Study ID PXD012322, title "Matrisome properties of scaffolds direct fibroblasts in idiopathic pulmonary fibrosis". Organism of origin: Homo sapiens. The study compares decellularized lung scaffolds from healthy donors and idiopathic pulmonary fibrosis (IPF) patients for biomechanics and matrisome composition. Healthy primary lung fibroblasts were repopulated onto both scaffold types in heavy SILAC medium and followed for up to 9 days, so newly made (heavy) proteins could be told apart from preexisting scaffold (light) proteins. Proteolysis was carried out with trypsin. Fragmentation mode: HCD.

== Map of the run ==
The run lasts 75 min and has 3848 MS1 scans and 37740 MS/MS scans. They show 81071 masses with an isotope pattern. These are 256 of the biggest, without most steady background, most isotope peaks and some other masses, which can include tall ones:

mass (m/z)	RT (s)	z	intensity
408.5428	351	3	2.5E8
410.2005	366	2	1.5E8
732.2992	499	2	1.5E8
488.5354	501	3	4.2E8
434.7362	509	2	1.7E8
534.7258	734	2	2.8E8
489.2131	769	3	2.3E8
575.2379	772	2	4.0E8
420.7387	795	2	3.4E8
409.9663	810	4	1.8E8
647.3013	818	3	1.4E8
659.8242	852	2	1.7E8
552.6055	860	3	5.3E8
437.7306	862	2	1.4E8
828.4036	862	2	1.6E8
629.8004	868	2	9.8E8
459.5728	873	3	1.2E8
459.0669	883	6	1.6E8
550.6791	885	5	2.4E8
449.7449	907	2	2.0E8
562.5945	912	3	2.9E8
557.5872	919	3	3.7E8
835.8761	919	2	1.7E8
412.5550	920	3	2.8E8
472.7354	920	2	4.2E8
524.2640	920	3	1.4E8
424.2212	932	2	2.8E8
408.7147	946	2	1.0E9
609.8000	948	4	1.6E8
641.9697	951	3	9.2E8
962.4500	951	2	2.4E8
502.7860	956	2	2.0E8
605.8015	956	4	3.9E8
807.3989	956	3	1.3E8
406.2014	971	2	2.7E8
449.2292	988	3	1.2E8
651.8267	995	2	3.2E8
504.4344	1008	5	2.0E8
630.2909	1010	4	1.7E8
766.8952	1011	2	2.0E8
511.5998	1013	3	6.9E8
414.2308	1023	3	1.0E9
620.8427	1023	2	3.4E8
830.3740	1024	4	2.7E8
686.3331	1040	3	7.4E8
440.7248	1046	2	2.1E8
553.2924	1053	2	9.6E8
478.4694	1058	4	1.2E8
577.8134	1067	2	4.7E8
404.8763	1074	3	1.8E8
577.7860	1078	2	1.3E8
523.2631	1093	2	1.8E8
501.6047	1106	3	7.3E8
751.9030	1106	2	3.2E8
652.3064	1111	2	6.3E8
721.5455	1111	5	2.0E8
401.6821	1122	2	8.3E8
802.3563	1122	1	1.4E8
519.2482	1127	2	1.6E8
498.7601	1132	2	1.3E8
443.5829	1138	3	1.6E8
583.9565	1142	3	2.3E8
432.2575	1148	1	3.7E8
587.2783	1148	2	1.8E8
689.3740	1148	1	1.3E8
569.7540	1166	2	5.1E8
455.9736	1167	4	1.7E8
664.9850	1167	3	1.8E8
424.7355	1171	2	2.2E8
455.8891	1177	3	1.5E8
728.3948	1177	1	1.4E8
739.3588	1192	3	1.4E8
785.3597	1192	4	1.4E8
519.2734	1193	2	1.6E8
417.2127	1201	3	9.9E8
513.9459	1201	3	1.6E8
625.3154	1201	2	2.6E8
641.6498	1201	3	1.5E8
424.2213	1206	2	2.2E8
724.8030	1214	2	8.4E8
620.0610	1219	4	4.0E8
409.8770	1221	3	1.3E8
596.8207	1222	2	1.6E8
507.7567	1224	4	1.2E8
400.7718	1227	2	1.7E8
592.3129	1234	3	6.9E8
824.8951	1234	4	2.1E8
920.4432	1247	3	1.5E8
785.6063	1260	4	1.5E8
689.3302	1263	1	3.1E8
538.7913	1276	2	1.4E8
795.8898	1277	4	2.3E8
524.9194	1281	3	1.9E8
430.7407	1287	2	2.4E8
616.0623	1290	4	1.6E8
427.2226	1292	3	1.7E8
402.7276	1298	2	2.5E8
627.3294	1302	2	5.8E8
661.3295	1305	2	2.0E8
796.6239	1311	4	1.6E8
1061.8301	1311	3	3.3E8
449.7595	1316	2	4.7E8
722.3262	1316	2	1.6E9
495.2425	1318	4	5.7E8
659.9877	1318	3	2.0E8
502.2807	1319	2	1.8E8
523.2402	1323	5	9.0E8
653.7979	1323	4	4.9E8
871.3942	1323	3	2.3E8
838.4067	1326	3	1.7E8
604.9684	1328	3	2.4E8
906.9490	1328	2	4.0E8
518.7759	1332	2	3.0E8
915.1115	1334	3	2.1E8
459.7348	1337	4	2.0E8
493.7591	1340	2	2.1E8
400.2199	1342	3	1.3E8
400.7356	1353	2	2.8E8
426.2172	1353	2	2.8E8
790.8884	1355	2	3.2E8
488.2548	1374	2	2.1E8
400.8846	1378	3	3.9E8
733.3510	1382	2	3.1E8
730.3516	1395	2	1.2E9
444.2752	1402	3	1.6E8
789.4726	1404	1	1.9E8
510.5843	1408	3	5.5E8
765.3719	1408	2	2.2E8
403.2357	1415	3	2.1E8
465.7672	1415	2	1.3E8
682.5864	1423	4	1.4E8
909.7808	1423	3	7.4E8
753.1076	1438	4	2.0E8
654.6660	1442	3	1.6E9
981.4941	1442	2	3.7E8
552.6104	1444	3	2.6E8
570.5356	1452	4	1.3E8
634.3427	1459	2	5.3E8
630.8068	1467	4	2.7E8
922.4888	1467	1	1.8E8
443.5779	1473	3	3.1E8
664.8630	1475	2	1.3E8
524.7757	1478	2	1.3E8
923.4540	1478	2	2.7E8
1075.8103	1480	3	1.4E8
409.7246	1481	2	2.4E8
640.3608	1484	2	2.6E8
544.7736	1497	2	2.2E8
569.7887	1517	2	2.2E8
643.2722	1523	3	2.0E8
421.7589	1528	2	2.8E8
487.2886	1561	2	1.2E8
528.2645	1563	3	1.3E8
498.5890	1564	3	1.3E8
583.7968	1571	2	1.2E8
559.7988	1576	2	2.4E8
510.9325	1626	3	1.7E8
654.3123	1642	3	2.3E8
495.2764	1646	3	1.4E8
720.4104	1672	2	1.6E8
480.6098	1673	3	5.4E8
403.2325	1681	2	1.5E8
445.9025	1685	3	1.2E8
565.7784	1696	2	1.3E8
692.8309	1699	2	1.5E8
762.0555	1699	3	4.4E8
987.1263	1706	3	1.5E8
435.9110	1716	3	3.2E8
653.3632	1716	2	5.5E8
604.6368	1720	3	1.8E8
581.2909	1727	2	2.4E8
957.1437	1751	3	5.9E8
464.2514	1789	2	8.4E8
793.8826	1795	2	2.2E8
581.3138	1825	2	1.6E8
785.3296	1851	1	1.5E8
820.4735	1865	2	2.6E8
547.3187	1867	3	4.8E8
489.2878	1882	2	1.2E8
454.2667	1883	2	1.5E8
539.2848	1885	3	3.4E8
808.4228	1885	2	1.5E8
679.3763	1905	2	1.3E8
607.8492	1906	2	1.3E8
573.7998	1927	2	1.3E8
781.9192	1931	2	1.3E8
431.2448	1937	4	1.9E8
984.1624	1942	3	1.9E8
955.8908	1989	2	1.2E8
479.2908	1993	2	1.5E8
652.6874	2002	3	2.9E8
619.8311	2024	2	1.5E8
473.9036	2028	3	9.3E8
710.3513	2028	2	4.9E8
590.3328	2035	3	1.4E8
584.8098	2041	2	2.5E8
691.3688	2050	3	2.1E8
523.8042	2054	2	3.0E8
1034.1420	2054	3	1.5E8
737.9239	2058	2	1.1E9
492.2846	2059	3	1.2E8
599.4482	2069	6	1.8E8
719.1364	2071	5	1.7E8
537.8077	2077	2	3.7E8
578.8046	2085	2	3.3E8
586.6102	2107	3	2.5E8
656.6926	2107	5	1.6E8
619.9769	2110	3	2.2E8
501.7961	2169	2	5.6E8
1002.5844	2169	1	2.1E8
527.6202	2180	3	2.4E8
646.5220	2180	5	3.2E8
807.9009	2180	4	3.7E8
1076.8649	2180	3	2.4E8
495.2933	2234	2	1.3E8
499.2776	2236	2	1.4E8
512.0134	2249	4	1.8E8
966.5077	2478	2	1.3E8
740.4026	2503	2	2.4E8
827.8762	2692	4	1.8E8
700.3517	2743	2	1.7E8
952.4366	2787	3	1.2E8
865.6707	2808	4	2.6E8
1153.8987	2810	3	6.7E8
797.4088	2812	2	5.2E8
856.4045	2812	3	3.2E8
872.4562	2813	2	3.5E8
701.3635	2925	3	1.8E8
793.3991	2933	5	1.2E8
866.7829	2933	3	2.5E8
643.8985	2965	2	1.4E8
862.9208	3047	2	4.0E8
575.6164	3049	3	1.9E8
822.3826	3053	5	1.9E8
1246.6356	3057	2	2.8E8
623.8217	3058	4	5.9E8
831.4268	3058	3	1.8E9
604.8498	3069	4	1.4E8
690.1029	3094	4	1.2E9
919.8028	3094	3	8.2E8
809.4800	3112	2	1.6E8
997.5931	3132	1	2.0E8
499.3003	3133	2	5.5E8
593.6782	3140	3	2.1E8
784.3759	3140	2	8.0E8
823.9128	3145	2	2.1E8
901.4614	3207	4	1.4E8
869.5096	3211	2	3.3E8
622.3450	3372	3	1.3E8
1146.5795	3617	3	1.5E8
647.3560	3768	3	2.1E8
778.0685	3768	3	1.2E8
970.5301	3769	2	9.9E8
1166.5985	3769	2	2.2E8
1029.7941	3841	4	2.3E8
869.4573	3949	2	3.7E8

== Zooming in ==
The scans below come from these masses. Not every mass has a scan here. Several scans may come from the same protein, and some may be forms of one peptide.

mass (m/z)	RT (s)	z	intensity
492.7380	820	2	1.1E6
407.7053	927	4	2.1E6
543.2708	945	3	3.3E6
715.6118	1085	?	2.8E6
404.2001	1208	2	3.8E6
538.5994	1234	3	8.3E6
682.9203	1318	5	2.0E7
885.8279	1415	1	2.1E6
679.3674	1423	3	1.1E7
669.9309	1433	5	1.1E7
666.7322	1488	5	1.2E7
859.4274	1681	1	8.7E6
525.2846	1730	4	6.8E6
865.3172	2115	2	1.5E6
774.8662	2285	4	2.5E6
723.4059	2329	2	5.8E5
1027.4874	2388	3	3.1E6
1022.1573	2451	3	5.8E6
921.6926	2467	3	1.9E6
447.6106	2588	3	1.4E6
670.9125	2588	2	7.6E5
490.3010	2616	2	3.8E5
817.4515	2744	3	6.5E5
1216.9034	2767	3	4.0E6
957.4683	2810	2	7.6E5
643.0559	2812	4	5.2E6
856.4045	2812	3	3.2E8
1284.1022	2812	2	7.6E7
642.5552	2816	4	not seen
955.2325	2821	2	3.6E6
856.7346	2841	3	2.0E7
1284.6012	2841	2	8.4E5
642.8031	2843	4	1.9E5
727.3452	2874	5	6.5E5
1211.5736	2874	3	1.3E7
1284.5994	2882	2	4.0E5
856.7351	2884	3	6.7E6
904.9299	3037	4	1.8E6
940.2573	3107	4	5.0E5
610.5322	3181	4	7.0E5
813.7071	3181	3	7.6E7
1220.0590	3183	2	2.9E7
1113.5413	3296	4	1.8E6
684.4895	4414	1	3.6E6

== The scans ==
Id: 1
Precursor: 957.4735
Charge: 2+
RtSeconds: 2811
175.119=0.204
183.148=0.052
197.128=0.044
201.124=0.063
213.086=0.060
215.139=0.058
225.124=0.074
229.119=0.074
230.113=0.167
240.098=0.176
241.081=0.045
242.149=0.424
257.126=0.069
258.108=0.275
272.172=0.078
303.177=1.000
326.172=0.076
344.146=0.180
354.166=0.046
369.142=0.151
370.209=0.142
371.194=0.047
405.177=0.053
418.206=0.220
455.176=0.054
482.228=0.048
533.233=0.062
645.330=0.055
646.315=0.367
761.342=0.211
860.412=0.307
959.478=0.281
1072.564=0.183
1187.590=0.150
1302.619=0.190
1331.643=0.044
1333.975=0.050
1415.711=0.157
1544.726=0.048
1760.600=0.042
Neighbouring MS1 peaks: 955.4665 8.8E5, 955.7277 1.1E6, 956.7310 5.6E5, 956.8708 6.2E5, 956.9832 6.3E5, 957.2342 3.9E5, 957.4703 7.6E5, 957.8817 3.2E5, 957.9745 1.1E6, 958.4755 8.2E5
Annotation: y_1 175.119, y_10 1302.619, y_11 1415.711, y_12 1544.726, b_2 242.149, b_3 370.209, b_7 860.412, b_2-17 225.124, b_4-17 482.228, internal-QEL 371.194
Ranking:
1) LQQELM(+15.99)TLM(+15.99)VYEDLR - 90%
From: Isoform 3 of Ubiquitin-conjugating enzyme E2 C (UBE2C, O00762-3)

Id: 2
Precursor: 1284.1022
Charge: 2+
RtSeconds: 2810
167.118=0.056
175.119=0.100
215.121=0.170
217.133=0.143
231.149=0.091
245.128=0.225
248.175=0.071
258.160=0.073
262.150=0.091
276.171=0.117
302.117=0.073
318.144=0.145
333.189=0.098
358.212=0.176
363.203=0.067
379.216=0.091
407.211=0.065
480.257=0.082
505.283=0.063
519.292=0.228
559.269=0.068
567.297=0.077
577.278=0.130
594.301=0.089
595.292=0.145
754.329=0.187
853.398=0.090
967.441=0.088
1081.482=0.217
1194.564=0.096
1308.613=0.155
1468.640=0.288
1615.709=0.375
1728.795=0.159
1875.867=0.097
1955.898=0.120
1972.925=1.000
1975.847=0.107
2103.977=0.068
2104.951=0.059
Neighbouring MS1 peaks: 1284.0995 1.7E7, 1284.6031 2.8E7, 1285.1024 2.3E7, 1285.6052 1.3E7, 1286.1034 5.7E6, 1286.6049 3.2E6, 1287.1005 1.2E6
Annotation: y_1 175.119, y_2 262.150, y_3 333.189, y_4 480.257, y_5 594.301, y_6 754.329, y_7 853.398, y_8 967.441, y_9 1081.482, y_10 1194.564, y_11 1308.613, y_12 1468.640, y_13 1615.709, y_14 1728.795, y_15 1875.867, y_16 1972.925, b_2 276.171, b_3 363.203, b_5 595.292, b_2-18 258.160, b_5-18 577.278, b_16-18 1955.898, a_2 248.175, a_5 567.297, internal-PF-28 217.133, internal-PF 245.128, internal-PFL 358.212, internal-PFLF 505.283
Ranking:
1) KFSTMPFLFC(+57.02)NINNVC(+57.02)NFASR - 99%
From: Collagen alpha-1(IV) chain (COL4A1, P02462)

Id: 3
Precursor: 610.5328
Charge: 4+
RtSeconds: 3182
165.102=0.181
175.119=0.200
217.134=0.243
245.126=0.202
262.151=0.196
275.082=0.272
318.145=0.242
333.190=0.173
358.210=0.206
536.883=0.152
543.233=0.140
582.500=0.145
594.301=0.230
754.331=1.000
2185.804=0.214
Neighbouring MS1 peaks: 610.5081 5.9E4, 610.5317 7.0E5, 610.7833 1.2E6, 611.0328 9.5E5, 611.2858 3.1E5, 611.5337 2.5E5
Relative to scan 2, the neutral mass is about 128.09 Da lighter. Shared peaks include scan 2's y_1, y_2, y_3, y_5 and y_6.
Annotation: y_1 175.119, y_2 262.151, y_3 333.190, y_5 594.301, y_6 754.331, y_2-17 245.126, b_3-18 318.145, internal-C(+57.02)N 275.082, internal-PFL 358.210
Ranking:
1) FSTMPFLFC(+57.02)NINNVC(+57.02)NFASR - 90%
From: Collagen alpha-1(IV) chain (COL4A1, P02462)

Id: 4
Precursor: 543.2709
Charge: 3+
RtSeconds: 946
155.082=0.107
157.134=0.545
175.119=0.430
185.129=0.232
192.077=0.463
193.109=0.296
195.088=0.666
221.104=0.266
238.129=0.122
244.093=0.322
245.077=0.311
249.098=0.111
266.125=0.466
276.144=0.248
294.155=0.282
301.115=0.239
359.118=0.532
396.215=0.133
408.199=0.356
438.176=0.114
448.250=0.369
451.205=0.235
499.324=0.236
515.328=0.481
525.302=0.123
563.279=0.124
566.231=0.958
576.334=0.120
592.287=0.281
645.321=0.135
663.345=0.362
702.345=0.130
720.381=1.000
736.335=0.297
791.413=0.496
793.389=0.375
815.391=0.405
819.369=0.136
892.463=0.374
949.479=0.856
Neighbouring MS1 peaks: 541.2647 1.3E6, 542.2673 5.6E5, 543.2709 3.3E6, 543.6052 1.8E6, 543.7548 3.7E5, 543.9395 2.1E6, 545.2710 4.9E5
Annotation: y_4 576.334, y_6 720.381, y_7 791.413, y_7^2 396.215, y_8 892.463, y_9 949.479, b_2 266.125, b_4 451.205, b_5 566.231, b_7 736.335, b_8-18 819.369, a_2 238.129, internal-GQD 301.115, internal-HGQD 438.176
Ranking:
1) (+57.02)-AHGQDLGTAGSC(+57.02)LRK - 60%
From: Collagen alpha-1(IV) chain (COL4A1, P02462), if the peptide is right

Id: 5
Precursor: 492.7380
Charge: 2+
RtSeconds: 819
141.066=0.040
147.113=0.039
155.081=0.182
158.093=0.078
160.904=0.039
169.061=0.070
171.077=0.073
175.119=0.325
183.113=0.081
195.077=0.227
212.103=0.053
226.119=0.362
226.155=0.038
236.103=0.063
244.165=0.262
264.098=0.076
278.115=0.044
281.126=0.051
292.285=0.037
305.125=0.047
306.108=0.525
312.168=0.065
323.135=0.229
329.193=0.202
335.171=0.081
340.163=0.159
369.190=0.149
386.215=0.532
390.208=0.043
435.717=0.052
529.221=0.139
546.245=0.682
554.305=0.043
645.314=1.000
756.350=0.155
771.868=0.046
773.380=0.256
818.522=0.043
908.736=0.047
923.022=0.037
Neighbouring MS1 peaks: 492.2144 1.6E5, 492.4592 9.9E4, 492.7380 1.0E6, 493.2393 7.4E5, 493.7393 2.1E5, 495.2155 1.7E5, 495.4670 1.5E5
Annotation: y_1 175.119, y_3 329.193, y_4 386.215, y_5 546.245, y_6 645.314, y_7 773.380, y_8^2 435.717, b_2 212.103, b_3 340.163, y_1-17 158.093, y_4-17 369.190, y_5-17 529.221, y_7-17 756.350, b_2-17 195.077, b_3-17 323.135, a_3 312.168, internal-GP 155.081, internal-PQ 226.119
Ranking:
1) NPQVC(+57.02)GPGR - 99%
From: Isoform 2 of Latent-transforming growth factor beta-binding protein 4 (LTBP4, Q8N2S1-2) (or a close relative)

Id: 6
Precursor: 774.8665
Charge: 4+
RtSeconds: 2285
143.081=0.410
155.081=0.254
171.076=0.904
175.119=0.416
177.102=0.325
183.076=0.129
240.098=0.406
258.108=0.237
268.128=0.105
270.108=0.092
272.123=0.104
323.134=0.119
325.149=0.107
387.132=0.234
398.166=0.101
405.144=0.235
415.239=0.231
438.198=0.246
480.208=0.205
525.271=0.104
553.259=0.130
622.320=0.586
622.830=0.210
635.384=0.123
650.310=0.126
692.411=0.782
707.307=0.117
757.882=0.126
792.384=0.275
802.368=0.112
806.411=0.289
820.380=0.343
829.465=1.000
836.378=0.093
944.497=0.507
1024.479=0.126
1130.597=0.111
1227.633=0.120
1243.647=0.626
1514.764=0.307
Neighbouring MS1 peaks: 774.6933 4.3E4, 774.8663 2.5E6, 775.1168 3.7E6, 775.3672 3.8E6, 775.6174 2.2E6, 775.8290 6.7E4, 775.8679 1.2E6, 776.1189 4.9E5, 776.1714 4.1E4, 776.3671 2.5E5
Annotation: y_1 175.119, y_5 635.384, y_6 692.411, y_7 829.465, y_7^2 415.239, y_8 944.497, y_10 1130.597, y_11 1243.647, y_11^2 622.320, y_14 1514.764, y_14^2 757.882, y_15^2 806.411, b_11 1024.479, a_2 177.102, internal-P(+15.99)G-28 143.081, internal-GP 155.081, internal-P(+15.99)G 171.076, internal-P(+15.99)GS-18 240.098, internal-P(+15.99)GS 258.108, internal-P(+15.99)GP 268.128, internal-GPD 270.108, internal-P(+15.99)GT 272.123, internal-GPP(+15.99)G 325.149, internal-P(+15.99)GSM(+15.99) 405.144, internal-P(+15.99)GPP(+15.99)G 438.198, internal-PP(+15.99)GPD 480.208, internal-P(+15.99)GPDGL 553.259
Ranking:
1) GFP(+15.99)GPP(+15.99)GPDGLP(+15.99)GSM(+15.99)GPP(+15.99)GTP(+15.99)SVDHGFLVTR - 30%
From: Collagen alpha-1(IV) chain (COL4A1, P02462), if the peptide is right

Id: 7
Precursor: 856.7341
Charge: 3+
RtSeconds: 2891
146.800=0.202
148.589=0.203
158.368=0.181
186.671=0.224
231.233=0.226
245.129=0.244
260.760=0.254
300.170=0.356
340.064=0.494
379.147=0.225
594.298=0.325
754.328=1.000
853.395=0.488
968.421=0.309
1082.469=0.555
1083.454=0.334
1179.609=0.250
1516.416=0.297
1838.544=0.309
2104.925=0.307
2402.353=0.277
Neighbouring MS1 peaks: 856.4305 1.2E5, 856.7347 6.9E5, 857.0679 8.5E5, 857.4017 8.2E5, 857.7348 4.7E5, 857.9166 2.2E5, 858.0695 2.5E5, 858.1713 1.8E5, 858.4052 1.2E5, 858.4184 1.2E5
Against scan 2, this peptide measures about 0.99 Da heavier. The peaks in common include scan 2's y_5, y_6 and y_7. Moved by the same mass: scan 2's y_8 to 968.421, y_9 to 1082.469.
Annotation: y_5 594.298, y_6 754.328, y_7 853.395, y_8 968.421, y_9 1082.469, y_17 2104.925, internal-PF 245.129
Ranking:
1) KFSTMPFLFC(+57.02)NINN(+0.98)VC(+57.02)NFASR - 90%
From: Collagen alpha-1(IV) chain (COL4A1, P02462)

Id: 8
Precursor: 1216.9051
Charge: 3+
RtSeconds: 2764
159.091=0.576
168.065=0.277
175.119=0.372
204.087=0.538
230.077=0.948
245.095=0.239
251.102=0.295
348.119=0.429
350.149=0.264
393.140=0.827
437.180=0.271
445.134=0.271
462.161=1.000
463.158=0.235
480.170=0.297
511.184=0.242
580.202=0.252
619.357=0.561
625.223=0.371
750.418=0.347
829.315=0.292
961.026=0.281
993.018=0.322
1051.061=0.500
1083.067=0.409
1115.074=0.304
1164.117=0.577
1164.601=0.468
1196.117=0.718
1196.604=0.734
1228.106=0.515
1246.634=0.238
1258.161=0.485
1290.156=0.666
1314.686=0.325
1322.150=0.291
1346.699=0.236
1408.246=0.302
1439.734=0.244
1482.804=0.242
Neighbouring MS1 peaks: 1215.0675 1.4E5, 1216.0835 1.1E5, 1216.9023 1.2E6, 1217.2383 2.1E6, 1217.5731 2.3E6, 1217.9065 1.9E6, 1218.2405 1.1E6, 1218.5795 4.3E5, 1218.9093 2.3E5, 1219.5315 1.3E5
Annotation: none made
Ranking: no confident match

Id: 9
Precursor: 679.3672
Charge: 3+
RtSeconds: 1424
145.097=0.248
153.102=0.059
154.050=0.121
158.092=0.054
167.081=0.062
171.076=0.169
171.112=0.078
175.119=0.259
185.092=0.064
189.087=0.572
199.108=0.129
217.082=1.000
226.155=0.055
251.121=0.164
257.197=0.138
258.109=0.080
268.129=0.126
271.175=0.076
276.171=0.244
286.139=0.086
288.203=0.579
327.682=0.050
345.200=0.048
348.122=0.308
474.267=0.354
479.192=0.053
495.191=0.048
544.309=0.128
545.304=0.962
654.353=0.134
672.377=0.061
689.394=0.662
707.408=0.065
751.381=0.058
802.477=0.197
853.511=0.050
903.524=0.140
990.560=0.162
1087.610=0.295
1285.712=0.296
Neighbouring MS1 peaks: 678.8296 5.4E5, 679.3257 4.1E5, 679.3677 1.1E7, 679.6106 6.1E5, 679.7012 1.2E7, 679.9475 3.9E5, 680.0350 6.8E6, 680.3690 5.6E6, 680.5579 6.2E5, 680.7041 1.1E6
Annotation: none made
Ranking: unassigned

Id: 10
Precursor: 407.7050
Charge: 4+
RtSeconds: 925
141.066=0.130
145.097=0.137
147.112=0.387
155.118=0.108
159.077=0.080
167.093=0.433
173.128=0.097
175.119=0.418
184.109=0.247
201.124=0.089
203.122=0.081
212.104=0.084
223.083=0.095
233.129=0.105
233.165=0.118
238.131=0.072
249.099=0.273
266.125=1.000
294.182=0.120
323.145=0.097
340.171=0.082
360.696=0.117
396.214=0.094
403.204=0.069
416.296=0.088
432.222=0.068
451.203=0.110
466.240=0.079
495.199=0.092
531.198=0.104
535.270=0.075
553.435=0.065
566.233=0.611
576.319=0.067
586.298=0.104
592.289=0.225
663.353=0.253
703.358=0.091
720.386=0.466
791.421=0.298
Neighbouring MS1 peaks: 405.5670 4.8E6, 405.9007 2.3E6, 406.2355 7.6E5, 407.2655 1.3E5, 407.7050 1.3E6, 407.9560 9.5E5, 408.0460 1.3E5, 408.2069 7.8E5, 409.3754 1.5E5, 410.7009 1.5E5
Annotation: y_1 147.112, y_3 416.296, y_4 576.319, y_5 663.353, y_6 720.386, y_6^2 360.696, y_7 791.421, y_7^2 396.214, b_2 266.125, b_3 323.145, b_4 451.203, b_5 566.233, y_6-17 703.358, y_9-18^2 466.240, a_2 238.131, precursor-18^4 403.204, internal-GT-18 141.066, internal-GT 159.077
Ranking:
1) (+57.02)-AHGQDLGTAGSC(+57.02)LRK - 70%
From: Collagen alpha-1(IV) chain (COL4A1, P02462), if the peptide is right

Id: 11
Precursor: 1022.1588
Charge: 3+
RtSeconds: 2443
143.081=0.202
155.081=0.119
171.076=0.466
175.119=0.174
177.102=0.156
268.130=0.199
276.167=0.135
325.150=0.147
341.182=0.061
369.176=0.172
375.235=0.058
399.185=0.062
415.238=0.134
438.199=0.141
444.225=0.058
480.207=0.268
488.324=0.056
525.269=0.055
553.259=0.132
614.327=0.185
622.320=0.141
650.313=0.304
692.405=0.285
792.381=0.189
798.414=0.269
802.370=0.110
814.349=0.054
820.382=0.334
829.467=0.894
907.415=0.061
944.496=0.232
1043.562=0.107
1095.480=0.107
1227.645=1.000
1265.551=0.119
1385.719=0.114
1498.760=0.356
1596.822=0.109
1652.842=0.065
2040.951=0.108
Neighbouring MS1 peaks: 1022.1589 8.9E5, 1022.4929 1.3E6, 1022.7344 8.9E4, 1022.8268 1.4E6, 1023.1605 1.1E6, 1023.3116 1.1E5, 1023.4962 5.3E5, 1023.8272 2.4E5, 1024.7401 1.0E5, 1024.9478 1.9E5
Annotation: y_1 175.119, y_2 276.167, y_3 375.235, y_4 488.324, y_6 692.405, y_7 829.467, y_7^2 415.238, y_8 944.496, y_9 1043.562, y_11 1227.645, y_11^2 614.327, y_13 1385.719, y_14 1498.760, y_15^2 798.414, y_16 1652.842, a_2 177.102, internal-P(+15.99)G-28 143.081, internal-GP 155.081, internal-P(+15.99)G 171.076, internal-P(+15.99)GP 268.130, internal-GPP(+15.99)G 325.150, internal-PP(+15.99)GT 369.176, internal-PSVD 399.185, internal-P(+15.99)GPP(+15.99)G 438.199, internal-PP(+15.99)GPD 480.207, internal-P(+15.99)GPDGL 553.259
Ranking:
1) GFP(+15.99)GPP(+15.99)GPDGLPGSM(+15.99)GPP(+15.99)GTPSVDHGFLVTR - 10%
2) GFP(+15.99)GP(+15.99)PGPDGLP(+15.99)GSMGPP(+15.99)GTPSVDHGFLVTR - 10%
3) GFP(+15.99)GPPGPDGLP(+15.99)GSM(+15.99)GPP(+15.99)GTPSVDHGFLVTR - 5%
4) GFP(+15.99)GP(+15.99)P(+15.99)GPDGLPGSMGPP(+15.99)GTPSVDHGFLVTR - 5%
The site of the modification is ambiguous.
From: Collagen alpha-1(IV) chain (COL4A1, P02462), if the peptide is right

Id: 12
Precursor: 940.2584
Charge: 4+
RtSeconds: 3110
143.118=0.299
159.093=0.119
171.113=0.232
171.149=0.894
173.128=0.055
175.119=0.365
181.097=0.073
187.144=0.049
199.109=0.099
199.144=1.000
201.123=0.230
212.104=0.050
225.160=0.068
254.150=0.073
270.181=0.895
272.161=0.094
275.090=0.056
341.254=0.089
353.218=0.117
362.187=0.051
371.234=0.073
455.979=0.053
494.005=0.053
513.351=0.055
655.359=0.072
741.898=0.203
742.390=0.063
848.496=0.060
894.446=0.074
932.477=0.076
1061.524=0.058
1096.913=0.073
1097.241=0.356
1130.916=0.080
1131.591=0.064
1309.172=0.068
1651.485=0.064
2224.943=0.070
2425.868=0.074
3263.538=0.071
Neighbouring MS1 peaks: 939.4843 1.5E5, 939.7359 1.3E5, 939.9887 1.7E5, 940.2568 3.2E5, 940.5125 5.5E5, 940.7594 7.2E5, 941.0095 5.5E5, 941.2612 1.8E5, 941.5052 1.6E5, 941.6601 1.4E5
Annotation: y_1 175.119, y_8 894.446, y_13^2 741.898, y_19^2 1061.524, y_29^3 1096.913, b_2 199.144, b_3 270.181, y_23-17^2 1309.172, a_2 171.149, internal-VA-28 143.118, internal-VA 171.113, internal-VT-28 173.128, internal-TP-18 181.097, internal-TP 199.109, internal-VT 201.123, internal-AVT-18 254.150, internal-AVT 272.161, Imm-W 159.093
Ranking:
1) VVAVTPTTLELGWLRPQAEVDRFVVSYVSAGNQR - 60%
From: Tenascin-X (TNXB, P22105), if the peptide is right

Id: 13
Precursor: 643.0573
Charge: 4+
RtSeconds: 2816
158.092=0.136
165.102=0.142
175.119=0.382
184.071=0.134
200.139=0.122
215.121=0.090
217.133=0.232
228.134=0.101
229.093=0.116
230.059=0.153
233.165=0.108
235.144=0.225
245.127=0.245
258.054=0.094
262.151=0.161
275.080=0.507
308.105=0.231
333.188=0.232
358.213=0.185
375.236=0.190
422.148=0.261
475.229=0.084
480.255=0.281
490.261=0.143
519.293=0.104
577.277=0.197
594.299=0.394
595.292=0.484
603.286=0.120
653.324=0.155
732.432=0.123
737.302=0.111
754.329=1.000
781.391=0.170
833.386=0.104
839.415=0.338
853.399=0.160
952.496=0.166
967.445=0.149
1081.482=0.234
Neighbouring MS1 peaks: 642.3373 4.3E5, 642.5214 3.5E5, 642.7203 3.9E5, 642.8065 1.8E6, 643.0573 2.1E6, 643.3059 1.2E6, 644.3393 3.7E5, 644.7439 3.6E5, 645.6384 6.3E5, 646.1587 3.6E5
Annotation: y_1 175.119, y_2 262.151, y_3 333.188, y_4 480.255, y_5 594.299, y_6 754.329, y_7 853.399, y_8 967.445, y_9 1081.482, b_5 595.292, b_7 839.415, b_8 952.496, y_1-17 158.092, y_2-17 245.127, y_6-17 737.302, b_5-18 577.277, internal-NI-28 200.139, internal-NI 228.134, internal-NN 229.093, internal-C(+57.02)N 275.080, internal-FC(+57.02) 308.105, internal-PFL 358.213, internal-FC(+57.02)N 422.148
Ranking:
1) KFSTMPFLFC(+57.02)NINNVC(+57.02)NFASR with an M+2 precursor - 98%
From: Collagen alpha-1(IV) chain (COL4A1, P02462)

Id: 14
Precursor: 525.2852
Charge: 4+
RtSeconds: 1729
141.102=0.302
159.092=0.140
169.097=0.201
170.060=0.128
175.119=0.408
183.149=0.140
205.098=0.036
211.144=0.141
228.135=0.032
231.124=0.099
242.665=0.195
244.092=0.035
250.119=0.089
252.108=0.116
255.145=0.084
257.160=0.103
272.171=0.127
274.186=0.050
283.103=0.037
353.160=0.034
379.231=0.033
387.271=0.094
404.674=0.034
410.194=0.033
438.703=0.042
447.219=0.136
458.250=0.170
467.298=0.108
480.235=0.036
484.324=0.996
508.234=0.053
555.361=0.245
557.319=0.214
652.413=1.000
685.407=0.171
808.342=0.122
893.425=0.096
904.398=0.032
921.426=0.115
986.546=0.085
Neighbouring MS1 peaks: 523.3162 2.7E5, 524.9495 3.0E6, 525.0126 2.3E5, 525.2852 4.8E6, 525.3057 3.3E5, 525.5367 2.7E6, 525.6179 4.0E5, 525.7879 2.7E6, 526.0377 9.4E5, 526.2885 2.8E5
Annotation: y_1 175.119, y_2 274.186, y_3 387.271, y_4 484.324, y_4^2 242.665, b_2 211.144, y_2-17 257.160, y_4-17 467.298, a_2 183.149
Ranking:
1) IPLSEMMC(+57.02)RDLPGLPLVR with an M+1 precursor - 90%
From: ADAMTS-like protein 3 (ADAMTSL3, P82987)

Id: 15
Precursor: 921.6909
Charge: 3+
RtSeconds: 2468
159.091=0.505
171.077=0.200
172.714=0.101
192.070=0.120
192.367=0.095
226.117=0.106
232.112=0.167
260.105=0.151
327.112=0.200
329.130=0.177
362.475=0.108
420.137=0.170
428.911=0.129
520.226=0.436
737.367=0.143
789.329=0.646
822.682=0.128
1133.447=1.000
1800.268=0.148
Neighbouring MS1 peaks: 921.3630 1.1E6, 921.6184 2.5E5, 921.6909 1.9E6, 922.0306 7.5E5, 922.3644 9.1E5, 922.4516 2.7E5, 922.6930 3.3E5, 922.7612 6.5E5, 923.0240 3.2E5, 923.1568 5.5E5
Annotation: y_4 520.226, y_7 789.329, y_10 1133.447, b_2 260.105, b_3 420.137, a_2 232.112, Imm-W 159.091
Ranking:
1) C(+57.02)VC(+57.02)FPGYTGPSC(+57.02)GWPSC(+57.02)PGDC(+57.02)QGR with an M+1 precursor - 60%
From: Tenascin-X (TNXB, P22105), if the peptide is right

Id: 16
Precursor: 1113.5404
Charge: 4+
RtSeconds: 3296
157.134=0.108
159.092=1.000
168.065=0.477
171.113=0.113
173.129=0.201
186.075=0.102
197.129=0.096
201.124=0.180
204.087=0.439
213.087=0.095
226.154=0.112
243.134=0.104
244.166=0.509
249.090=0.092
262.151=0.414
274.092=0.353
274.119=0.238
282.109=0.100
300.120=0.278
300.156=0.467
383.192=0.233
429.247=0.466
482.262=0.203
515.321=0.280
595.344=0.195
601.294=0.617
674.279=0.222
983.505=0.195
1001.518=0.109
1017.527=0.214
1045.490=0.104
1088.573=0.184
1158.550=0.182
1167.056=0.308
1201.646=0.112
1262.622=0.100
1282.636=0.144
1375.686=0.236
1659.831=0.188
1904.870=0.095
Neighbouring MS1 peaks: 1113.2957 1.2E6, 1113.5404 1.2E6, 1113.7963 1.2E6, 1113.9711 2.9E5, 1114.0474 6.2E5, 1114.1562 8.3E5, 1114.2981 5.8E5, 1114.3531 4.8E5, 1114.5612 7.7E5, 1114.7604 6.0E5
Annotation: y_2 244.166, y_4 429.247, y_6 601.294, y_11 1262.622, y_12 1375.686, y_14 1659.831, y_20^2 1167.056, b_2 171.113, b_3 300.156, y_2-18 226.154, y_18-17^2 1045.490, y_20-17^2 1158.550, internal-SL-28 173.129, internal-VP 197.129, internal-SL 201.124, internal-PD 213.087, internal-EL 243.134, internal-SW 274.119, internal-PDS-18 282.109, internal-PDS 300.120, internal-VPEG 383.192, internal-PEGQFD 674.279, Imm-W 159.092
Ranking:
1) LGELTMTDATPDSLSLSWTVPEGQFDHFLVQYRN(+0.98)GDGQPK - 55%
From: Tenascin-X (TNXB, P22105), if the peptide is right

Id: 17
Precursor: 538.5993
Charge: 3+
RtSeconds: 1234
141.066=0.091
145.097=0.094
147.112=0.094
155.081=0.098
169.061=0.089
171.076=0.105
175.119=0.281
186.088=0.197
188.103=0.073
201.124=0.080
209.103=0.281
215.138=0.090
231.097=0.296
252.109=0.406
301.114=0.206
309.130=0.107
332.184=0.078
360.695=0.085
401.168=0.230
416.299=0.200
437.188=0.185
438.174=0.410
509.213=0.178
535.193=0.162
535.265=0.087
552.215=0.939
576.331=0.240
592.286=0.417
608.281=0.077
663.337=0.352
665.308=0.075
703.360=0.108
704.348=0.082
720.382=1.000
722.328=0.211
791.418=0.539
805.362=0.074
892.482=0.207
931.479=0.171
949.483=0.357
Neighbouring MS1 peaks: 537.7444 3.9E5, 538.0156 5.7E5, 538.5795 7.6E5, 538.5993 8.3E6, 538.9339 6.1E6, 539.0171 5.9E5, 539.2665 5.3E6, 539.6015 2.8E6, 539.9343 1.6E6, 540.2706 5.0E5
Annotation: y_1 147.112, y_3 416.299, y_4 576.331, y_5^2 332.184, y_6 720.382, y_6^2 360.695, y_7 791.418, y_9 949.483, b_2 252.109, b_3 309.130, b_4 437.188, b_5 552.215, b_7 722.328, y_6-17 703.360, y_9-18 931.479, b_5-17 535.193, b_8-18 805.362, internal-GQ 186.088, internal-GQD 301.114, internal-HGQD 438.174
Ranking:
1) (+43.01)-AHGQDLGTAGSC(+57.02)LRK - 85%
From: Collagen alpha-1(IV) chain (COL4A1, P02462)

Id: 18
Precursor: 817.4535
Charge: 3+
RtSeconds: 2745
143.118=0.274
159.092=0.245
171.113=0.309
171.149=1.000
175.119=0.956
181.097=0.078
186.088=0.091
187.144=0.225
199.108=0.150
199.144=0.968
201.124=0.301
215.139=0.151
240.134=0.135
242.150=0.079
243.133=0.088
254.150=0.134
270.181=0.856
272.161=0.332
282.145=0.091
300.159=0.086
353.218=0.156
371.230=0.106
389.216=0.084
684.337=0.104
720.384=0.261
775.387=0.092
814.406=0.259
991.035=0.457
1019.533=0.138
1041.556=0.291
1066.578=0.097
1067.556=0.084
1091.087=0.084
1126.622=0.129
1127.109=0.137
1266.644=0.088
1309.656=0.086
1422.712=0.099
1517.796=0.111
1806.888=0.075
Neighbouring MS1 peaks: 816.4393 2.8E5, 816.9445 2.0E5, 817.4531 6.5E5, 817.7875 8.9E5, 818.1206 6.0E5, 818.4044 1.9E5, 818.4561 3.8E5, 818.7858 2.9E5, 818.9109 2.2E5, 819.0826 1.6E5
Annotation: y_1 175.119, y_3 389.216, y_7 814.406, y_12^2 720.384, y_17^2 991.035, y_18^2 1041.556, y_19^2 1091.087, y_20^2 1126.622, b_2 199.144, b_3 270.181, y_9-17 1066.578, y_11-17 1309.656, a_2 171.149, internal-VA-28 143.118, internal-VA 171.113, internal-TP-18 181.097, internal-TL-28 187.144, internal-TP 199.108, internal-VT 201.124, internal-TL 215.139, internal-LE 243.133, internal-AVT-18 254.150, internal-AVT 272.161, internal-VAVT 371.230, Imm-W 159.092
Ranking:
1) VVAVTPTTLELGWLRPQAEVDR - 90%
From: Tenascin-X (TNXB, P22105)

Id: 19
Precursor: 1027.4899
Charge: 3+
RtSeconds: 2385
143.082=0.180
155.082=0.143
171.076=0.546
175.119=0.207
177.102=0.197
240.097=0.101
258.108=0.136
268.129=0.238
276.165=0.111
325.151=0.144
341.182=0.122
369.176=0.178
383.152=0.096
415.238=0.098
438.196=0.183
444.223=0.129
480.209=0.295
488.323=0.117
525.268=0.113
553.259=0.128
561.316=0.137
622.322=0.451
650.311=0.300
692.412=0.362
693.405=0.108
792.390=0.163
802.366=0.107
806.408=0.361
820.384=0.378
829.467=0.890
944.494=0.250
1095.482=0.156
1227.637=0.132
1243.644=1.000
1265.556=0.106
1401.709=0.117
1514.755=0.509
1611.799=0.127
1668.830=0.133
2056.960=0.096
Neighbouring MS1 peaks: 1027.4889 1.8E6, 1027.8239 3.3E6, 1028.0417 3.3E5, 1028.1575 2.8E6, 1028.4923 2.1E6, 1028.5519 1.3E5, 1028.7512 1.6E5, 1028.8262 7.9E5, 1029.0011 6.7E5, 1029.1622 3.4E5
Annotation: y_1 175.119, y_2 276.165, y_4 488.323, y_6 692.412, y_7 829.467, y_7^2 415.238, y_8 944.494, y_11 1243.644, y_11^2 622.322, y_13 1401.709, y_14 1514.755, y_15 1611.799, y_15^2 806.408, y_16 1668.830, y_20 2056.960, a_2 177.102, internal-P(+15.99)G-28 143.082, internal-GP 155.082, internal-P(+15.99)G 171.076, internal-P(+15.99)GS-18 240.097, internal-P(+15.99)GS 258.108, internal-P(+15.99)GP 268.129, internal-GPP(+15.99)G 325.151, internal-GLP(+15.99)G 341.182, internal-PP(+15.99)GT 369.176, internal-P(+15.99)GPP(+15.99)G 438.196, internal-PP(+15.99)GPD 480.209, internal-P(+15.99)GPDGL 553.259
Ranking:
1) GFP(+15.99)GPP(+15.99)GPDGLP(+15.99)GSMGPP(+15.99)GTP(+15.99)SVDHGFLVTR - 30%
From: Collagen alpha-1(IV) chain (COL4A1, P02462), if the peptide is right

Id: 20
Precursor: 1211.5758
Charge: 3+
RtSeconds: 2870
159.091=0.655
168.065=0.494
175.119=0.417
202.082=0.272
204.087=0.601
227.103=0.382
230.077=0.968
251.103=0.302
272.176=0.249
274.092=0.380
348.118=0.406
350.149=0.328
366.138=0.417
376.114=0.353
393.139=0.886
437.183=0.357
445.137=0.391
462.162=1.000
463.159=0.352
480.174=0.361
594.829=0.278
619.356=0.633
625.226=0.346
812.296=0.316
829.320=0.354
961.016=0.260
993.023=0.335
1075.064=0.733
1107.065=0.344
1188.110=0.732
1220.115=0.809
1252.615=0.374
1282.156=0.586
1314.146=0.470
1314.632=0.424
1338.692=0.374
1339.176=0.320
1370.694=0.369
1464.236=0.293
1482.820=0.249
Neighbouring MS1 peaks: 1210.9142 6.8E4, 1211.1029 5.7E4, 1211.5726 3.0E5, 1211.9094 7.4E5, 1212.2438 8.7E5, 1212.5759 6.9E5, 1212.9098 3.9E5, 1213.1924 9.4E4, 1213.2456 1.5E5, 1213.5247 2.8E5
Annotation: none made
Ranking: unassigned

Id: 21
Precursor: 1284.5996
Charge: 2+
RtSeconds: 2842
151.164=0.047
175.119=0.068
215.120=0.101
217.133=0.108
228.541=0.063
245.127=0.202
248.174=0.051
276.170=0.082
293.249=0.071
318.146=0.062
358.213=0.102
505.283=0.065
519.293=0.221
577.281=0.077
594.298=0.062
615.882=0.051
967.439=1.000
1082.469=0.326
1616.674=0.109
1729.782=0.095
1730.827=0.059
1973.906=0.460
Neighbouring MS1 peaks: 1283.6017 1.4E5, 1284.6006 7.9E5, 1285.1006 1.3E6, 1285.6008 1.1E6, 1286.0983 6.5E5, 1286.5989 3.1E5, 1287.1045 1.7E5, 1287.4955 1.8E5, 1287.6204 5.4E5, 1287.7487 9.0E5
Compared with scan 2, the neutral mass is about 0.99 Da heavier. Recurring here: scan 2's b_2, y_1, y_5 and y_8. Moved by the same mass: that scan's y_9 to 1082.469, y_13 to 1616.674, y_14 to 1729.782, y_16 to 1973.906.
Annotation: y_1 175.119, y_5 594.298, y_8 967.439, y_9 1082.469, y_13 1616.674, y_14 1729.782, y_16 1973.906, b_2 276.170, y_2-17 245.127, b_5-18 577.281, a_2 248.174, internal-PFL 358.213, internal-PFLF 505.283
Ranking:
1) KFSTMPFLFC(+57.02)NIN(+0.98)NVC(+57.02)NFASR - 90%
From: Collagen alpha-1(IV) chain (COL4A1, P02462)

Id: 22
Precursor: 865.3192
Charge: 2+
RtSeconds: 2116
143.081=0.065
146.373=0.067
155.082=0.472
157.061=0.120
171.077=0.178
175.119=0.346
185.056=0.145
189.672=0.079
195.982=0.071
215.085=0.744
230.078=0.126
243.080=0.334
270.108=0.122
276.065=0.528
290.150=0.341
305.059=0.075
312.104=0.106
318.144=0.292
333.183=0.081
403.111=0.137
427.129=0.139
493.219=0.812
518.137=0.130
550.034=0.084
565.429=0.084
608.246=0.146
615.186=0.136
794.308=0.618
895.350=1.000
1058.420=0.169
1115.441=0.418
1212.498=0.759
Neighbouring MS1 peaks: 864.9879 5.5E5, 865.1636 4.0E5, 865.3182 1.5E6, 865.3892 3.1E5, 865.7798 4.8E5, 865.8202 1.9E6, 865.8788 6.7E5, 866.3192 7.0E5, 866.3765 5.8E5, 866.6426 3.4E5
Annotation: y_1 175.119, y_4 493.219, y_5 608.246, y_7 794.308, y_8 895.350, y_9 1058.420, y_10 1115.441, y_11 1212.498, b_2 243.080, b_3 403.111, b_4 518.137, b_5 615.186, a_2 215.085, internal-PG 155.082, internal-DPG 270.108, internal-C(+57.02)D 276.065, internal-PGY 318.144
Ranking:
1) C(+39.99)VC(+57.02)DPGYTGEDC(+57.02)GTR - 75%
From: Tenascin-X (TNXB, P22105), if the peptide is right

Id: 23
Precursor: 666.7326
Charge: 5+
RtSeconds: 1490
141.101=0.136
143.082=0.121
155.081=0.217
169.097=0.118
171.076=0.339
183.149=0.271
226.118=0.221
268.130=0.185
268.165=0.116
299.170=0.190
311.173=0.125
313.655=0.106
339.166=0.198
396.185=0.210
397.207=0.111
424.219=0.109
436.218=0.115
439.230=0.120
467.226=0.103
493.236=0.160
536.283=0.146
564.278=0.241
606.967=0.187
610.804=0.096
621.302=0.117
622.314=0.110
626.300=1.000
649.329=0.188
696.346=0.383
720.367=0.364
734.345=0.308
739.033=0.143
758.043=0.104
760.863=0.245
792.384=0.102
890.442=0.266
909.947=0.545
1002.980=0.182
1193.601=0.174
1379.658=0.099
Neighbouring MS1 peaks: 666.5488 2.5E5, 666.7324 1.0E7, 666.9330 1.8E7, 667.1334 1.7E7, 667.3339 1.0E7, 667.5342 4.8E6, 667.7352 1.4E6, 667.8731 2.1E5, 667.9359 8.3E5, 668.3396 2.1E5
Annotation: y_6 626.300, y_6^2 313.655, y_14^2 696.346, y_15^2 760.863, y_18^2 909.947, y_18^3 606.967, y_20^2 1002.980, y_22^3 739.033, y_23^3 758.043, b_5 424.219, b_8 649.329, b_9 720.367, b_11 890.442, internal-PA-28 141.101, internal-P(+15.99)G-28 143.082, internal-GP 155.081, internal-PA 169.097, internal-P(+15.99)G 171.076, internal-GPA 226.118, internal-GPP(+15.99) 268.130, internal-GPL 268.165, internal-P(+15.99)GK 299.170, internal-P(+15.99)GPA 339.166, internal-P(+15.99)GPAG 396.185, internal-PLGE 397.207, internal-PP(+15.99)GPA 436.218, internal-P(+15.99)GPAGA 467.226
Ranking:
1) VGPP(+15.99)GPAGAP(+15.99)GPAGPLGEP(+15.99)GKEGPP(+15.99)GLRGDP(+15.99)GSHGR - 35%
From: Collagen alpha-2(V) chain (COL5A2, P05997), if the peptide is right

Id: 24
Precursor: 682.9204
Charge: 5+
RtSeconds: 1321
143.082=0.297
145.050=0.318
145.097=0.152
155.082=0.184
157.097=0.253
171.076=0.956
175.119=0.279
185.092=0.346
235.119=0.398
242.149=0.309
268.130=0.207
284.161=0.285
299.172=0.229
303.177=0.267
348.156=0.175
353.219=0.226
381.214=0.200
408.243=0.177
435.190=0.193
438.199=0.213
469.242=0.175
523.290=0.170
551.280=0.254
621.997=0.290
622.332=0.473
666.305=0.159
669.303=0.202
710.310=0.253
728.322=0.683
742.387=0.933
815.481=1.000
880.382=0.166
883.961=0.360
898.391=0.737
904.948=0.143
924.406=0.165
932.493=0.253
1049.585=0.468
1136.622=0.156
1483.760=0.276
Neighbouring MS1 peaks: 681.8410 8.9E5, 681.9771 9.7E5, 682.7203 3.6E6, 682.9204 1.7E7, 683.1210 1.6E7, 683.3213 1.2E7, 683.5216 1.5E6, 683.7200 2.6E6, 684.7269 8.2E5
Annotation: none made
Ranking: unknown

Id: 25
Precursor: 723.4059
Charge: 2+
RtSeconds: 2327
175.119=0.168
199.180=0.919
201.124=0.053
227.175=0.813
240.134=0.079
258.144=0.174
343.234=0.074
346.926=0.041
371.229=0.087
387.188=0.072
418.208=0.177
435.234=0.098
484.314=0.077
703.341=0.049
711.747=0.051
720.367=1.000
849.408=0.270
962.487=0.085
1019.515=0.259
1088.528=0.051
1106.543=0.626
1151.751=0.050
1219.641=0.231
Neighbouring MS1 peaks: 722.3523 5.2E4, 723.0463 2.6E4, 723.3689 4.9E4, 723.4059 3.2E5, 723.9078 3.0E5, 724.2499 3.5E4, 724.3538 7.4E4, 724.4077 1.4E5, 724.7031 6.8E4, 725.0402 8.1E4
Annotation: y_1 175.119, y_3 435.234, y_6 720.367, y_7 849.408, y_8 962.487, y_9 1019.515, y_10 1106.543, y_11 1219.641, b_2 227.175, b_5 484.314, y_3-17 418.208, y_6-17 703.341, y_10-18 1088.528, a_2 199.180, internal-IS 201.124, internal-ISG-18 240.134, internal-ISG 258.144, internal-LISG 371.229, internal-SGLE 387.188
Ranking:
1) ILISGLEPSTPYR - 99%
From: Tenascin-X (TNXB, P22105) (or a close relative)

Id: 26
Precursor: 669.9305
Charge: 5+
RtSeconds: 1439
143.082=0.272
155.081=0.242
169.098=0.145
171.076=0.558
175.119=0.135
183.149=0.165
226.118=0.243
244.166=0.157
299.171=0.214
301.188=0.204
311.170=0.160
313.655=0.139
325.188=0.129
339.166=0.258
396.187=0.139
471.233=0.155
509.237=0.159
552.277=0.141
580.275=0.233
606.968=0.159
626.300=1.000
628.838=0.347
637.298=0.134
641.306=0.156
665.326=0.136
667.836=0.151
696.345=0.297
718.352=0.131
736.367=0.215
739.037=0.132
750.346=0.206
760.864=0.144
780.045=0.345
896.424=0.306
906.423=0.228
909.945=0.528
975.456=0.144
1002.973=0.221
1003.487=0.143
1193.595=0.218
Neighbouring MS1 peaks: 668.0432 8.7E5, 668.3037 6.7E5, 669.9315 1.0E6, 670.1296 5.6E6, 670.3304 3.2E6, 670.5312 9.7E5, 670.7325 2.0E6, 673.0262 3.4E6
Annotation: y_1 175.119, y_6 626.300, y_6^2 313.655, y_13^2 667.836, y_14^2 696.345, y_15^2 760.864, y_18^2 909.945, y_18^3 606.968, y_20^2 1002.973, y_22^3 739.037, b_8 665.326, b_9 736.367, b_11 906.423, b_12 1003.487, b_9-18 718.352, internal-GP(+15.99)-28 143.082, internal-GP 155.081, internal-PA 169.098, internal-GP(+15.99) 171.076, internal-GPA 226.118, internal-P(+15.99)GK 299.171, internal-GPLG 325.188, internal-P(+15.99)GPA 339.166, internal-P(+15.99)GPAG 396.187, internal-P(+15.99)P(+15.99)GPAG 509.237
Ranking:
1) VGP(+15.99)P(+15.99)GPAGAP(+15.99)GPAGPLGEP(+15.99)GKEGPP(+15.99)GLRGDP(+15.99)GSHGR - 15%
2) VGPP(+15.99)GP(+15.99)AGAP(+15.99)GPAGPLGEP(+15.99)GKEGPP(+15.99)GLRGDP(+15.99)GSHGR - 15%
The site of the modification is ambiguous.
From: Collagen alpha-2(V) chain (COL5A2, P05997), if the peptide is right

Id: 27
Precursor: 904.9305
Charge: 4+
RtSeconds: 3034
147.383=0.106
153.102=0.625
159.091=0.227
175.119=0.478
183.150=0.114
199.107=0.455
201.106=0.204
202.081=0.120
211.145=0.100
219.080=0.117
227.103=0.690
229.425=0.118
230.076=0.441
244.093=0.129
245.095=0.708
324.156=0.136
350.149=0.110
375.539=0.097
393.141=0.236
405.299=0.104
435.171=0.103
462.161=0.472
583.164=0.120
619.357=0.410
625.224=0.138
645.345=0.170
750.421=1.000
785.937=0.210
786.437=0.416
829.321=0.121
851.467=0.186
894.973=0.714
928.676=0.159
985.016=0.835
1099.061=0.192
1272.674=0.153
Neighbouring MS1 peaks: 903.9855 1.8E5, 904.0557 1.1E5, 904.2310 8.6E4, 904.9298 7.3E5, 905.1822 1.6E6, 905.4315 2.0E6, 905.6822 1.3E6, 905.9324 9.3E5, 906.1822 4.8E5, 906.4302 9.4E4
Annotation: y_1 175.119, y_5 619.357, y_11^2 645.345, y_13^2 750.421, y_14^2 785.937, y_15^2 851.467, y_16^2 894.973, b_2 230.076, b_3 393.141, b_6 829.321, y_11-17 1272.674, b_4-18 462.161, b_5-18 625.224, a_2 202.081, internal-PI-28 183.150, internal-TP 199.107, internal-PI 211.145, internal-MS 219.080, internal-PE 227.103, internal-EN 244.093, internal-PM(+15.99) 245.095, internal-PEP 324.156, internal-YW 350.149, Imm-W 159.091
Ranking:
1) NDYSYWLSTPEPM(+15.99)PMSMAPITGENIRPFISR - 50%
2) NDYSYWLSTPEPMPM(+15.99)SMAPITGENIRPFISR - 40%
The site of the modification is ambiguous.
From: Collagen alpha-1(IV) chain (COL4A1, P02462)

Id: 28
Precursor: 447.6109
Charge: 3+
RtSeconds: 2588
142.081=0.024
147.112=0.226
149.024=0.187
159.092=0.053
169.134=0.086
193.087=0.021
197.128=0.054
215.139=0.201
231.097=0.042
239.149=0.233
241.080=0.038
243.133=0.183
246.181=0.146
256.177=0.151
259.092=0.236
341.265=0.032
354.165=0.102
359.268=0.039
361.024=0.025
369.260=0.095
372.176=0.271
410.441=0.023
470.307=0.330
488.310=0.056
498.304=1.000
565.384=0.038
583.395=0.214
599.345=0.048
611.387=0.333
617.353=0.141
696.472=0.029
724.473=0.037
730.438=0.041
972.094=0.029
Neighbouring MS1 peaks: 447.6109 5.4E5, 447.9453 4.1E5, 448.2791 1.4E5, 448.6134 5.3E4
Annotation: y_1 147.112, y_2 246.181, y_3 359.268, y_4 488.310, y_5 617.353, y_6 730.438, b_2 256.177, b_3 369.260, b_4 498.304, b_5 611.387, b_6 724.473, y_5-18 599.345, b_2-17 239.149, a_3 341.265, a_4 470.307, a_5 583.395, internal-LE-28 215.139, internal-EE-28 231.097, internal-EE-18 241.080, internal-LE 243.133, internal-EE 259.092, internal-LEE-18 354.165, internal-LEE 372.176
Ranking:
1) VRLEILEELVK - 99%
From: Tenascin-X (TNXB, P22105)

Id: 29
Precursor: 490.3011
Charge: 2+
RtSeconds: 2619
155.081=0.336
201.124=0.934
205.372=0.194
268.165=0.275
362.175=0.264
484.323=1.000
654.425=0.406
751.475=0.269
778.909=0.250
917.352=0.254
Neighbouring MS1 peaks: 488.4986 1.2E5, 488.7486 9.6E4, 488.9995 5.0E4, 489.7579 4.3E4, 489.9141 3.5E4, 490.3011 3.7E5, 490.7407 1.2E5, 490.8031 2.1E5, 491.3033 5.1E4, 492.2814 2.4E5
Annotation: y_4 484.323, y_6 654.425, y_7 751.475, a_2 201.124, internal-PG 155.081, internal-LPG 268.165
Ranking:
1) DLPGLPLVR - 90%
From: ADAMTS-like protein 3 (ADAMTSL3, P82987)

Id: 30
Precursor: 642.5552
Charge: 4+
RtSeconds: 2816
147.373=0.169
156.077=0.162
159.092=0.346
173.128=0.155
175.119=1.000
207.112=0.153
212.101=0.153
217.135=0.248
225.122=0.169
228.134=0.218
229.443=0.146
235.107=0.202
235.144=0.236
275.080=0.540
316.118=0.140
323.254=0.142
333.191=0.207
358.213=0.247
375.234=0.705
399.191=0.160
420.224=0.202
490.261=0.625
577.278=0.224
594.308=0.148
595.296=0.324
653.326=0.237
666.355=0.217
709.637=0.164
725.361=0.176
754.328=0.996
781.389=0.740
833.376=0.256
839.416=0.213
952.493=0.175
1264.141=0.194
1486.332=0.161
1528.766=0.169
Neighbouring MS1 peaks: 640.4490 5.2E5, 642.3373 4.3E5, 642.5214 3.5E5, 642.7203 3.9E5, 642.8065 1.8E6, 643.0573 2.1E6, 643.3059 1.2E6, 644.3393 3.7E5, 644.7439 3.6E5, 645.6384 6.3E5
The same neutral mass as scan 2, at another charge and at about the same time. Recurring here: that scan's b_5, y_1, y_3, y_5 and y_6.
Annotation: y_1 175.119, y_3 333.191, y_5 594.308, y_6 754.328, b_5 595.296, b_7 839.416, b_8 952.493, b_5-18 577.278, internal-PFL 358.213
Ranking:
1) KFSTMPFLFC(+57.02)NINNVC(+57.02)NFASR - 90%
From: Collagen alpha-1(IV) chain (COL4A1, P02462)

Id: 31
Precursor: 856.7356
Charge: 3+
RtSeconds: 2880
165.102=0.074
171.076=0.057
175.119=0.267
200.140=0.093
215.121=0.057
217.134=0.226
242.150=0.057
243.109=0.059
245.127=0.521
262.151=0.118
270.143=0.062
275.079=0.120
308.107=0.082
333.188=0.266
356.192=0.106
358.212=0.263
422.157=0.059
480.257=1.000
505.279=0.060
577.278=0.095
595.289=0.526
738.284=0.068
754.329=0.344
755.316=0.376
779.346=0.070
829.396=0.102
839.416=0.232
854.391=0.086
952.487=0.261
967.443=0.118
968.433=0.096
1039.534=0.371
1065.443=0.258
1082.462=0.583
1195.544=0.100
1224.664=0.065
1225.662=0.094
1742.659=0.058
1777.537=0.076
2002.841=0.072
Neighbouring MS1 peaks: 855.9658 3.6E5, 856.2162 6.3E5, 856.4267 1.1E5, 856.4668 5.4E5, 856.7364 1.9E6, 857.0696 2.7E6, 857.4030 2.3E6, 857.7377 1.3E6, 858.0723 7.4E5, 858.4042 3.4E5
Compared with scan 30, this peptide measures about 0.99 Da heavier. Shared peaks include that scan's b_5, b_7, b_8, y_1 and y_3. Shifted by that mass: scan 30's y_6 to 755.316.
Annotation: y_1 175.119, y_2 262.151, y_3 333.188, y_4 480.257, y_6 755.316, y_7 854.391, y_8 968.433, y_9 1082.462, y_10 1195.544, b_5 595.289, b_7 839.416, b_8 952.487, y_2-17 245.127, y_6-17 738.284, y_9-17 1065.443, b_5-18 577.278, internal-C(+57.02)N 275.079, internal-FC(+57.02) 308.107, internal-PFL 358.212, internal-PFLF 505.279
Ranking:
1) KFSTMPFLFC(+57.02)NINNVC(+57.02)N(+0.98)FASR - 85%
2) KFSTMPFLFC(+57.02)NIN(+0.98)NVC(+57.02)NFASR - 10%
The site of the modification is ambiguous.
From: Collagen alpha-1(IV) chain (COL4A1, P02462)

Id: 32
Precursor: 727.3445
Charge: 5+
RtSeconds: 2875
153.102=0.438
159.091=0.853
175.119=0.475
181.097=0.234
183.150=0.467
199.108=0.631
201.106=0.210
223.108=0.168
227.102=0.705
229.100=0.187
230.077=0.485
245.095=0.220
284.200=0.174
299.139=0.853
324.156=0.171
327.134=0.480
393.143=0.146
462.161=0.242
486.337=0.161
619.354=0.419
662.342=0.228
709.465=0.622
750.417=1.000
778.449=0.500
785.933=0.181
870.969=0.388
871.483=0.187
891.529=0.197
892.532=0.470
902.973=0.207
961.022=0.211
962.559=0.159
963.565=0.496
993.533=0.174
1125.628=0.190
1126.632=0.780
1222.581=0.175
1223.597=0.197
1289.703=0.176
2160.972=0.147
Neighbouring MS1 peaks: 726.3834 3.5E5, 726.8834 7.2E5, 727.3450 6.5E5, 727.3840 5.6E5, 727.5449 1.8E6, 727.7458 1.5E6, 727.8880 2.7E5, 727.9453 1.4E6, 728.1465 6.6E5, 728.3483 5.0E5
Annotation: y_1 175.119, y_5 619.354, y_11 1289.703, y_13^2 750.417, y_14^2 785.933, y_16^2 902.973, b_2 230.077, b_3 393.143, y_16-64^2 870.969, b_4-18 462.161, internal-PEP 324.156, Imm-W 159.091
Ranking:
1) NDYSYWLSTPEPMPM(+15.99)SM(+15.99)APITGENIRPFISR - 45%
2) NDYSYWLSTPEPM(+15.99)PMSM(+15.99)APITGENIRPFISR - 45%
The site of the modification is ambiguous.
From: Collagen alpha-1(IV) chain (COL4A1, P02462)
Another precursor seems to contribute: YYYALYELVVR/2 at m/z 726.38, with b_2 327.134, y_4 486.337, y_6 778.449, y_7 891.529, y_9 1125.628

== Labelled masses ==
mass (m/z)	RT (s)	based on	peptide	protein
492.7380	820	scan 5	NPQVC(+57.02)GPGR	LTBP4 (or a close relative)
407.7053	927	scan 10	(+57.02)-AHGQDLGTAGSC(+57.02)LRK (uncertain)	COL4A1, if the peptide is right
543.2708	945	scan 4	(+57.02)-AHGQDLGTAGSC(+57.02)LRK (uncertain)	COL4A1, if the peptide is right
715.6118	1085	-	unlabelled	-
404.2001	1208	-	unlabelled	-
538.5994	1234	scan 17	(+43.01)-AHGQDLGTAGSC(+57.02)LRK	COL4A1
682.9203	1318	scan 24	unlabelled	-
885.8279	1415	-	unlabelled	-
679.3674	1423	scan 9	unlabelled	-
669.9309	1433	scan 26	VGP(+15.99)P(+15.99)GPAGAP(+15.99)GPAGPLGEP(+15.99)GKEGPP(+15.99)GLRGDP(+15.99)GSHGR (only a guess)	COL5A2, if the peptide is right
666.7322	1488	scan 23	VGPP(+15.99)GPAGAP(+15.99)GPAGPLGEP(+15.99)GKEGPP(+15.99)GLRGDP(+15.99)GSHGR (only a guess)	COL5A2, if the peptide is right
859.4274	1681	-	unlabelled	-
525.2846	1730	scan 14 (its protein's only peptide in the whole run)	IPLSEMMC(+57.02)RDLPGLPLVR with an M+1 precursor	ADAMTSL3 (rests on one peptide)
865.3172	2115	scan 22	C(+39.99)VC(+57.02)DPGYTGEDC(+57.02)GTR (uncertain)	TNXB, if the peptide is right
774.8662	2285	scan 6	GFP(+15.99)GPP(+15.99)GPDGLP(+15.99)GSM(+15.99)GPP(+15.99)GTP(+15.99)SVDHGFLVTR (only a guess)	COL4A1, if the peptide is right
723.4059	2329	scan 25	ILISGLEPSTPYR	TNXB (or a close relative)
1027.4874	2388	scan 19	GFP(+15.99)GPP(+15.99)GPDGLP(+15.99)GSMGPP(+15.99)GTP(+15.99)SVDHGFLVTR (only a guess)	COL4A1, if the peptide is right
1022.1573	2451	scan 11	GFP(+15.99)GPP(+15.99)GPDGLPGSM(+15.99)GPP(+15.99)GTPSVDHGFLVTR (only a guess)	COL4A1, if the peptide is right
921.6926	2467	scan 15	C(+57.02)VC(+57.02)FPGYTGPSC(+57.02)GWPSC(+57.02)PGDC(+57.02)QGR with an M+1 precursor (uncertain)	TNXB, if the peptide is right
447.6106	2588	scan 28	VRLEILEELVK	TNXB
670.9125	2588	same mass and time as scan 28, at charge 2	VRLEILEELVK	TNXB
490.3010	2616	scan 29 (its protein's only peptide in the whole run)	DLPGLPLVR	ADAMTSL3 (rests on one peptide)
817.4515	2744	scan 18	VVAVTPTTLELGWLRPQAEVDR	TNXB
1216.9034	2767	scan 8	unlabelled	-
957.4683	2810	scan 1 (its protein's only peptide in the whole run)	LQQELM(+15.99)TLM(+15.99)VYEDLR	UBE2C (rests on one peptide)
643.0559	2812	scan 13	KFSTMPFLFC(+57.02)NINNVC(+57.02)NFASR with an M+2 precursor	COL4A1
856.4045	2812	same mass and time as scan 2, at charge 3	KFSTMPFLFC(+57.02)NINNVC(+57.02)NFASR	COL4A1
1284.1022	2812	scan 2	KFSTMPFLFC(+57.02)NINNVC(+57.02)NFASR	COL4A1
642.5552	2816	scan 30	KFSTMPFLFC(+57.02)NINNVC(+57.02)NFASR	COL4A1
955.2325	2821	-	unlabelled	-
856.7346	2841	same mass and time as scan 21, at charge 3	KFSTMPFLFC(+57.02)NIN(+0.98)NVC(+57.02)NFASR	COL4A1
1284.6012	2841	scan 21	KFSTMPFLFC(+57.02)NIN(+0.98)NVC(+57.02)NFASR	COL4A1
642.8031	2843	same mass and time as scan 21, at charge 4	KFSTMPFLFC(+57.02)NIN(+0.98)NVC(+57.02)NFASR	COL4A1
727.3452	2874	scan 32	NDYSYWLSTPEPMPM(+15.99)SM(+15.99)APITGENIRPFISR (site uncertain)	COL4A1
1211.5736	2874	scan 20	unlabelled	-
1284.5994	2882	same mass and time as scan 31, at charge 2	KFSTMPFLFC(+57.02)NINNVC(+57.02)N(+0.98)FASR (site uncertain)	COL4A1
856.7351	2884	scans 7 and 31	KFSTMPFLFC(+57.02)NINN(+0.98)VC(+57.02)NFASR	COL4A1
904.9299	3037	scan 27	NDYSYWLSTPEPM(+15.99)PMSMAPITGENIRPFISR (site uncertain)	COL4A1
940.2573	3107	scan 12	VVAVTPTTLELGWLRPQAEVDRFVVSYVSAGNQR (uncertain)	TNXB, if the peptide is right
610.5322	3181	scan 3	FSTMPFLFC(+57.02)NINNVC(+57.02)NFASR	COL4A1
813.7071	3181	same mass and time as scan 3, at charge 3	FSTMPFLFC(+57.02)NINNVC(+57.02)NFASR	COL4A1
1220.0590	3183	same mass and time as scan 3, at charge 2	FSTMPFLFC(+57.02)NINNVC(+57.02)NFASR	COL4A1
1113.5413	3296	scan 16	LGELTMTDATPDSLSLSWTVPEGQFDHFLVQYRN(+0.98)GDGQPK (uncertain)	TNXB, if the peptide is right
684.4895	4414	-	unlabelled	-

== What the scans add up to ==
- Scans 2, 3, 7, 13, 17, 21, 27, 30, 31 and 32: 4 peptides of Collagen alpha-1(IV) chain (COL4A1, P02462). These scans cover residues 1482-1547 of its 1669 residues. Scans 4, 6, 10, 11 and 19 may belong here too.
- Scans 14 and 29: 2 peptides of ADAMTS-like protein 3 (ADAMTSL3, P82987). These scans cover residues 856-873 of its 1691 residues.
- Scans 18, 25 and 28: 3 peptides of Tenascin-X (TNXB, P22105). These scans cover residues 105-115, 848-869 and 3609-3621 of its 4244 residues. 1 of the peptides could also come from a close relative. Scans 12, 15, 16 and 22 may belong here too.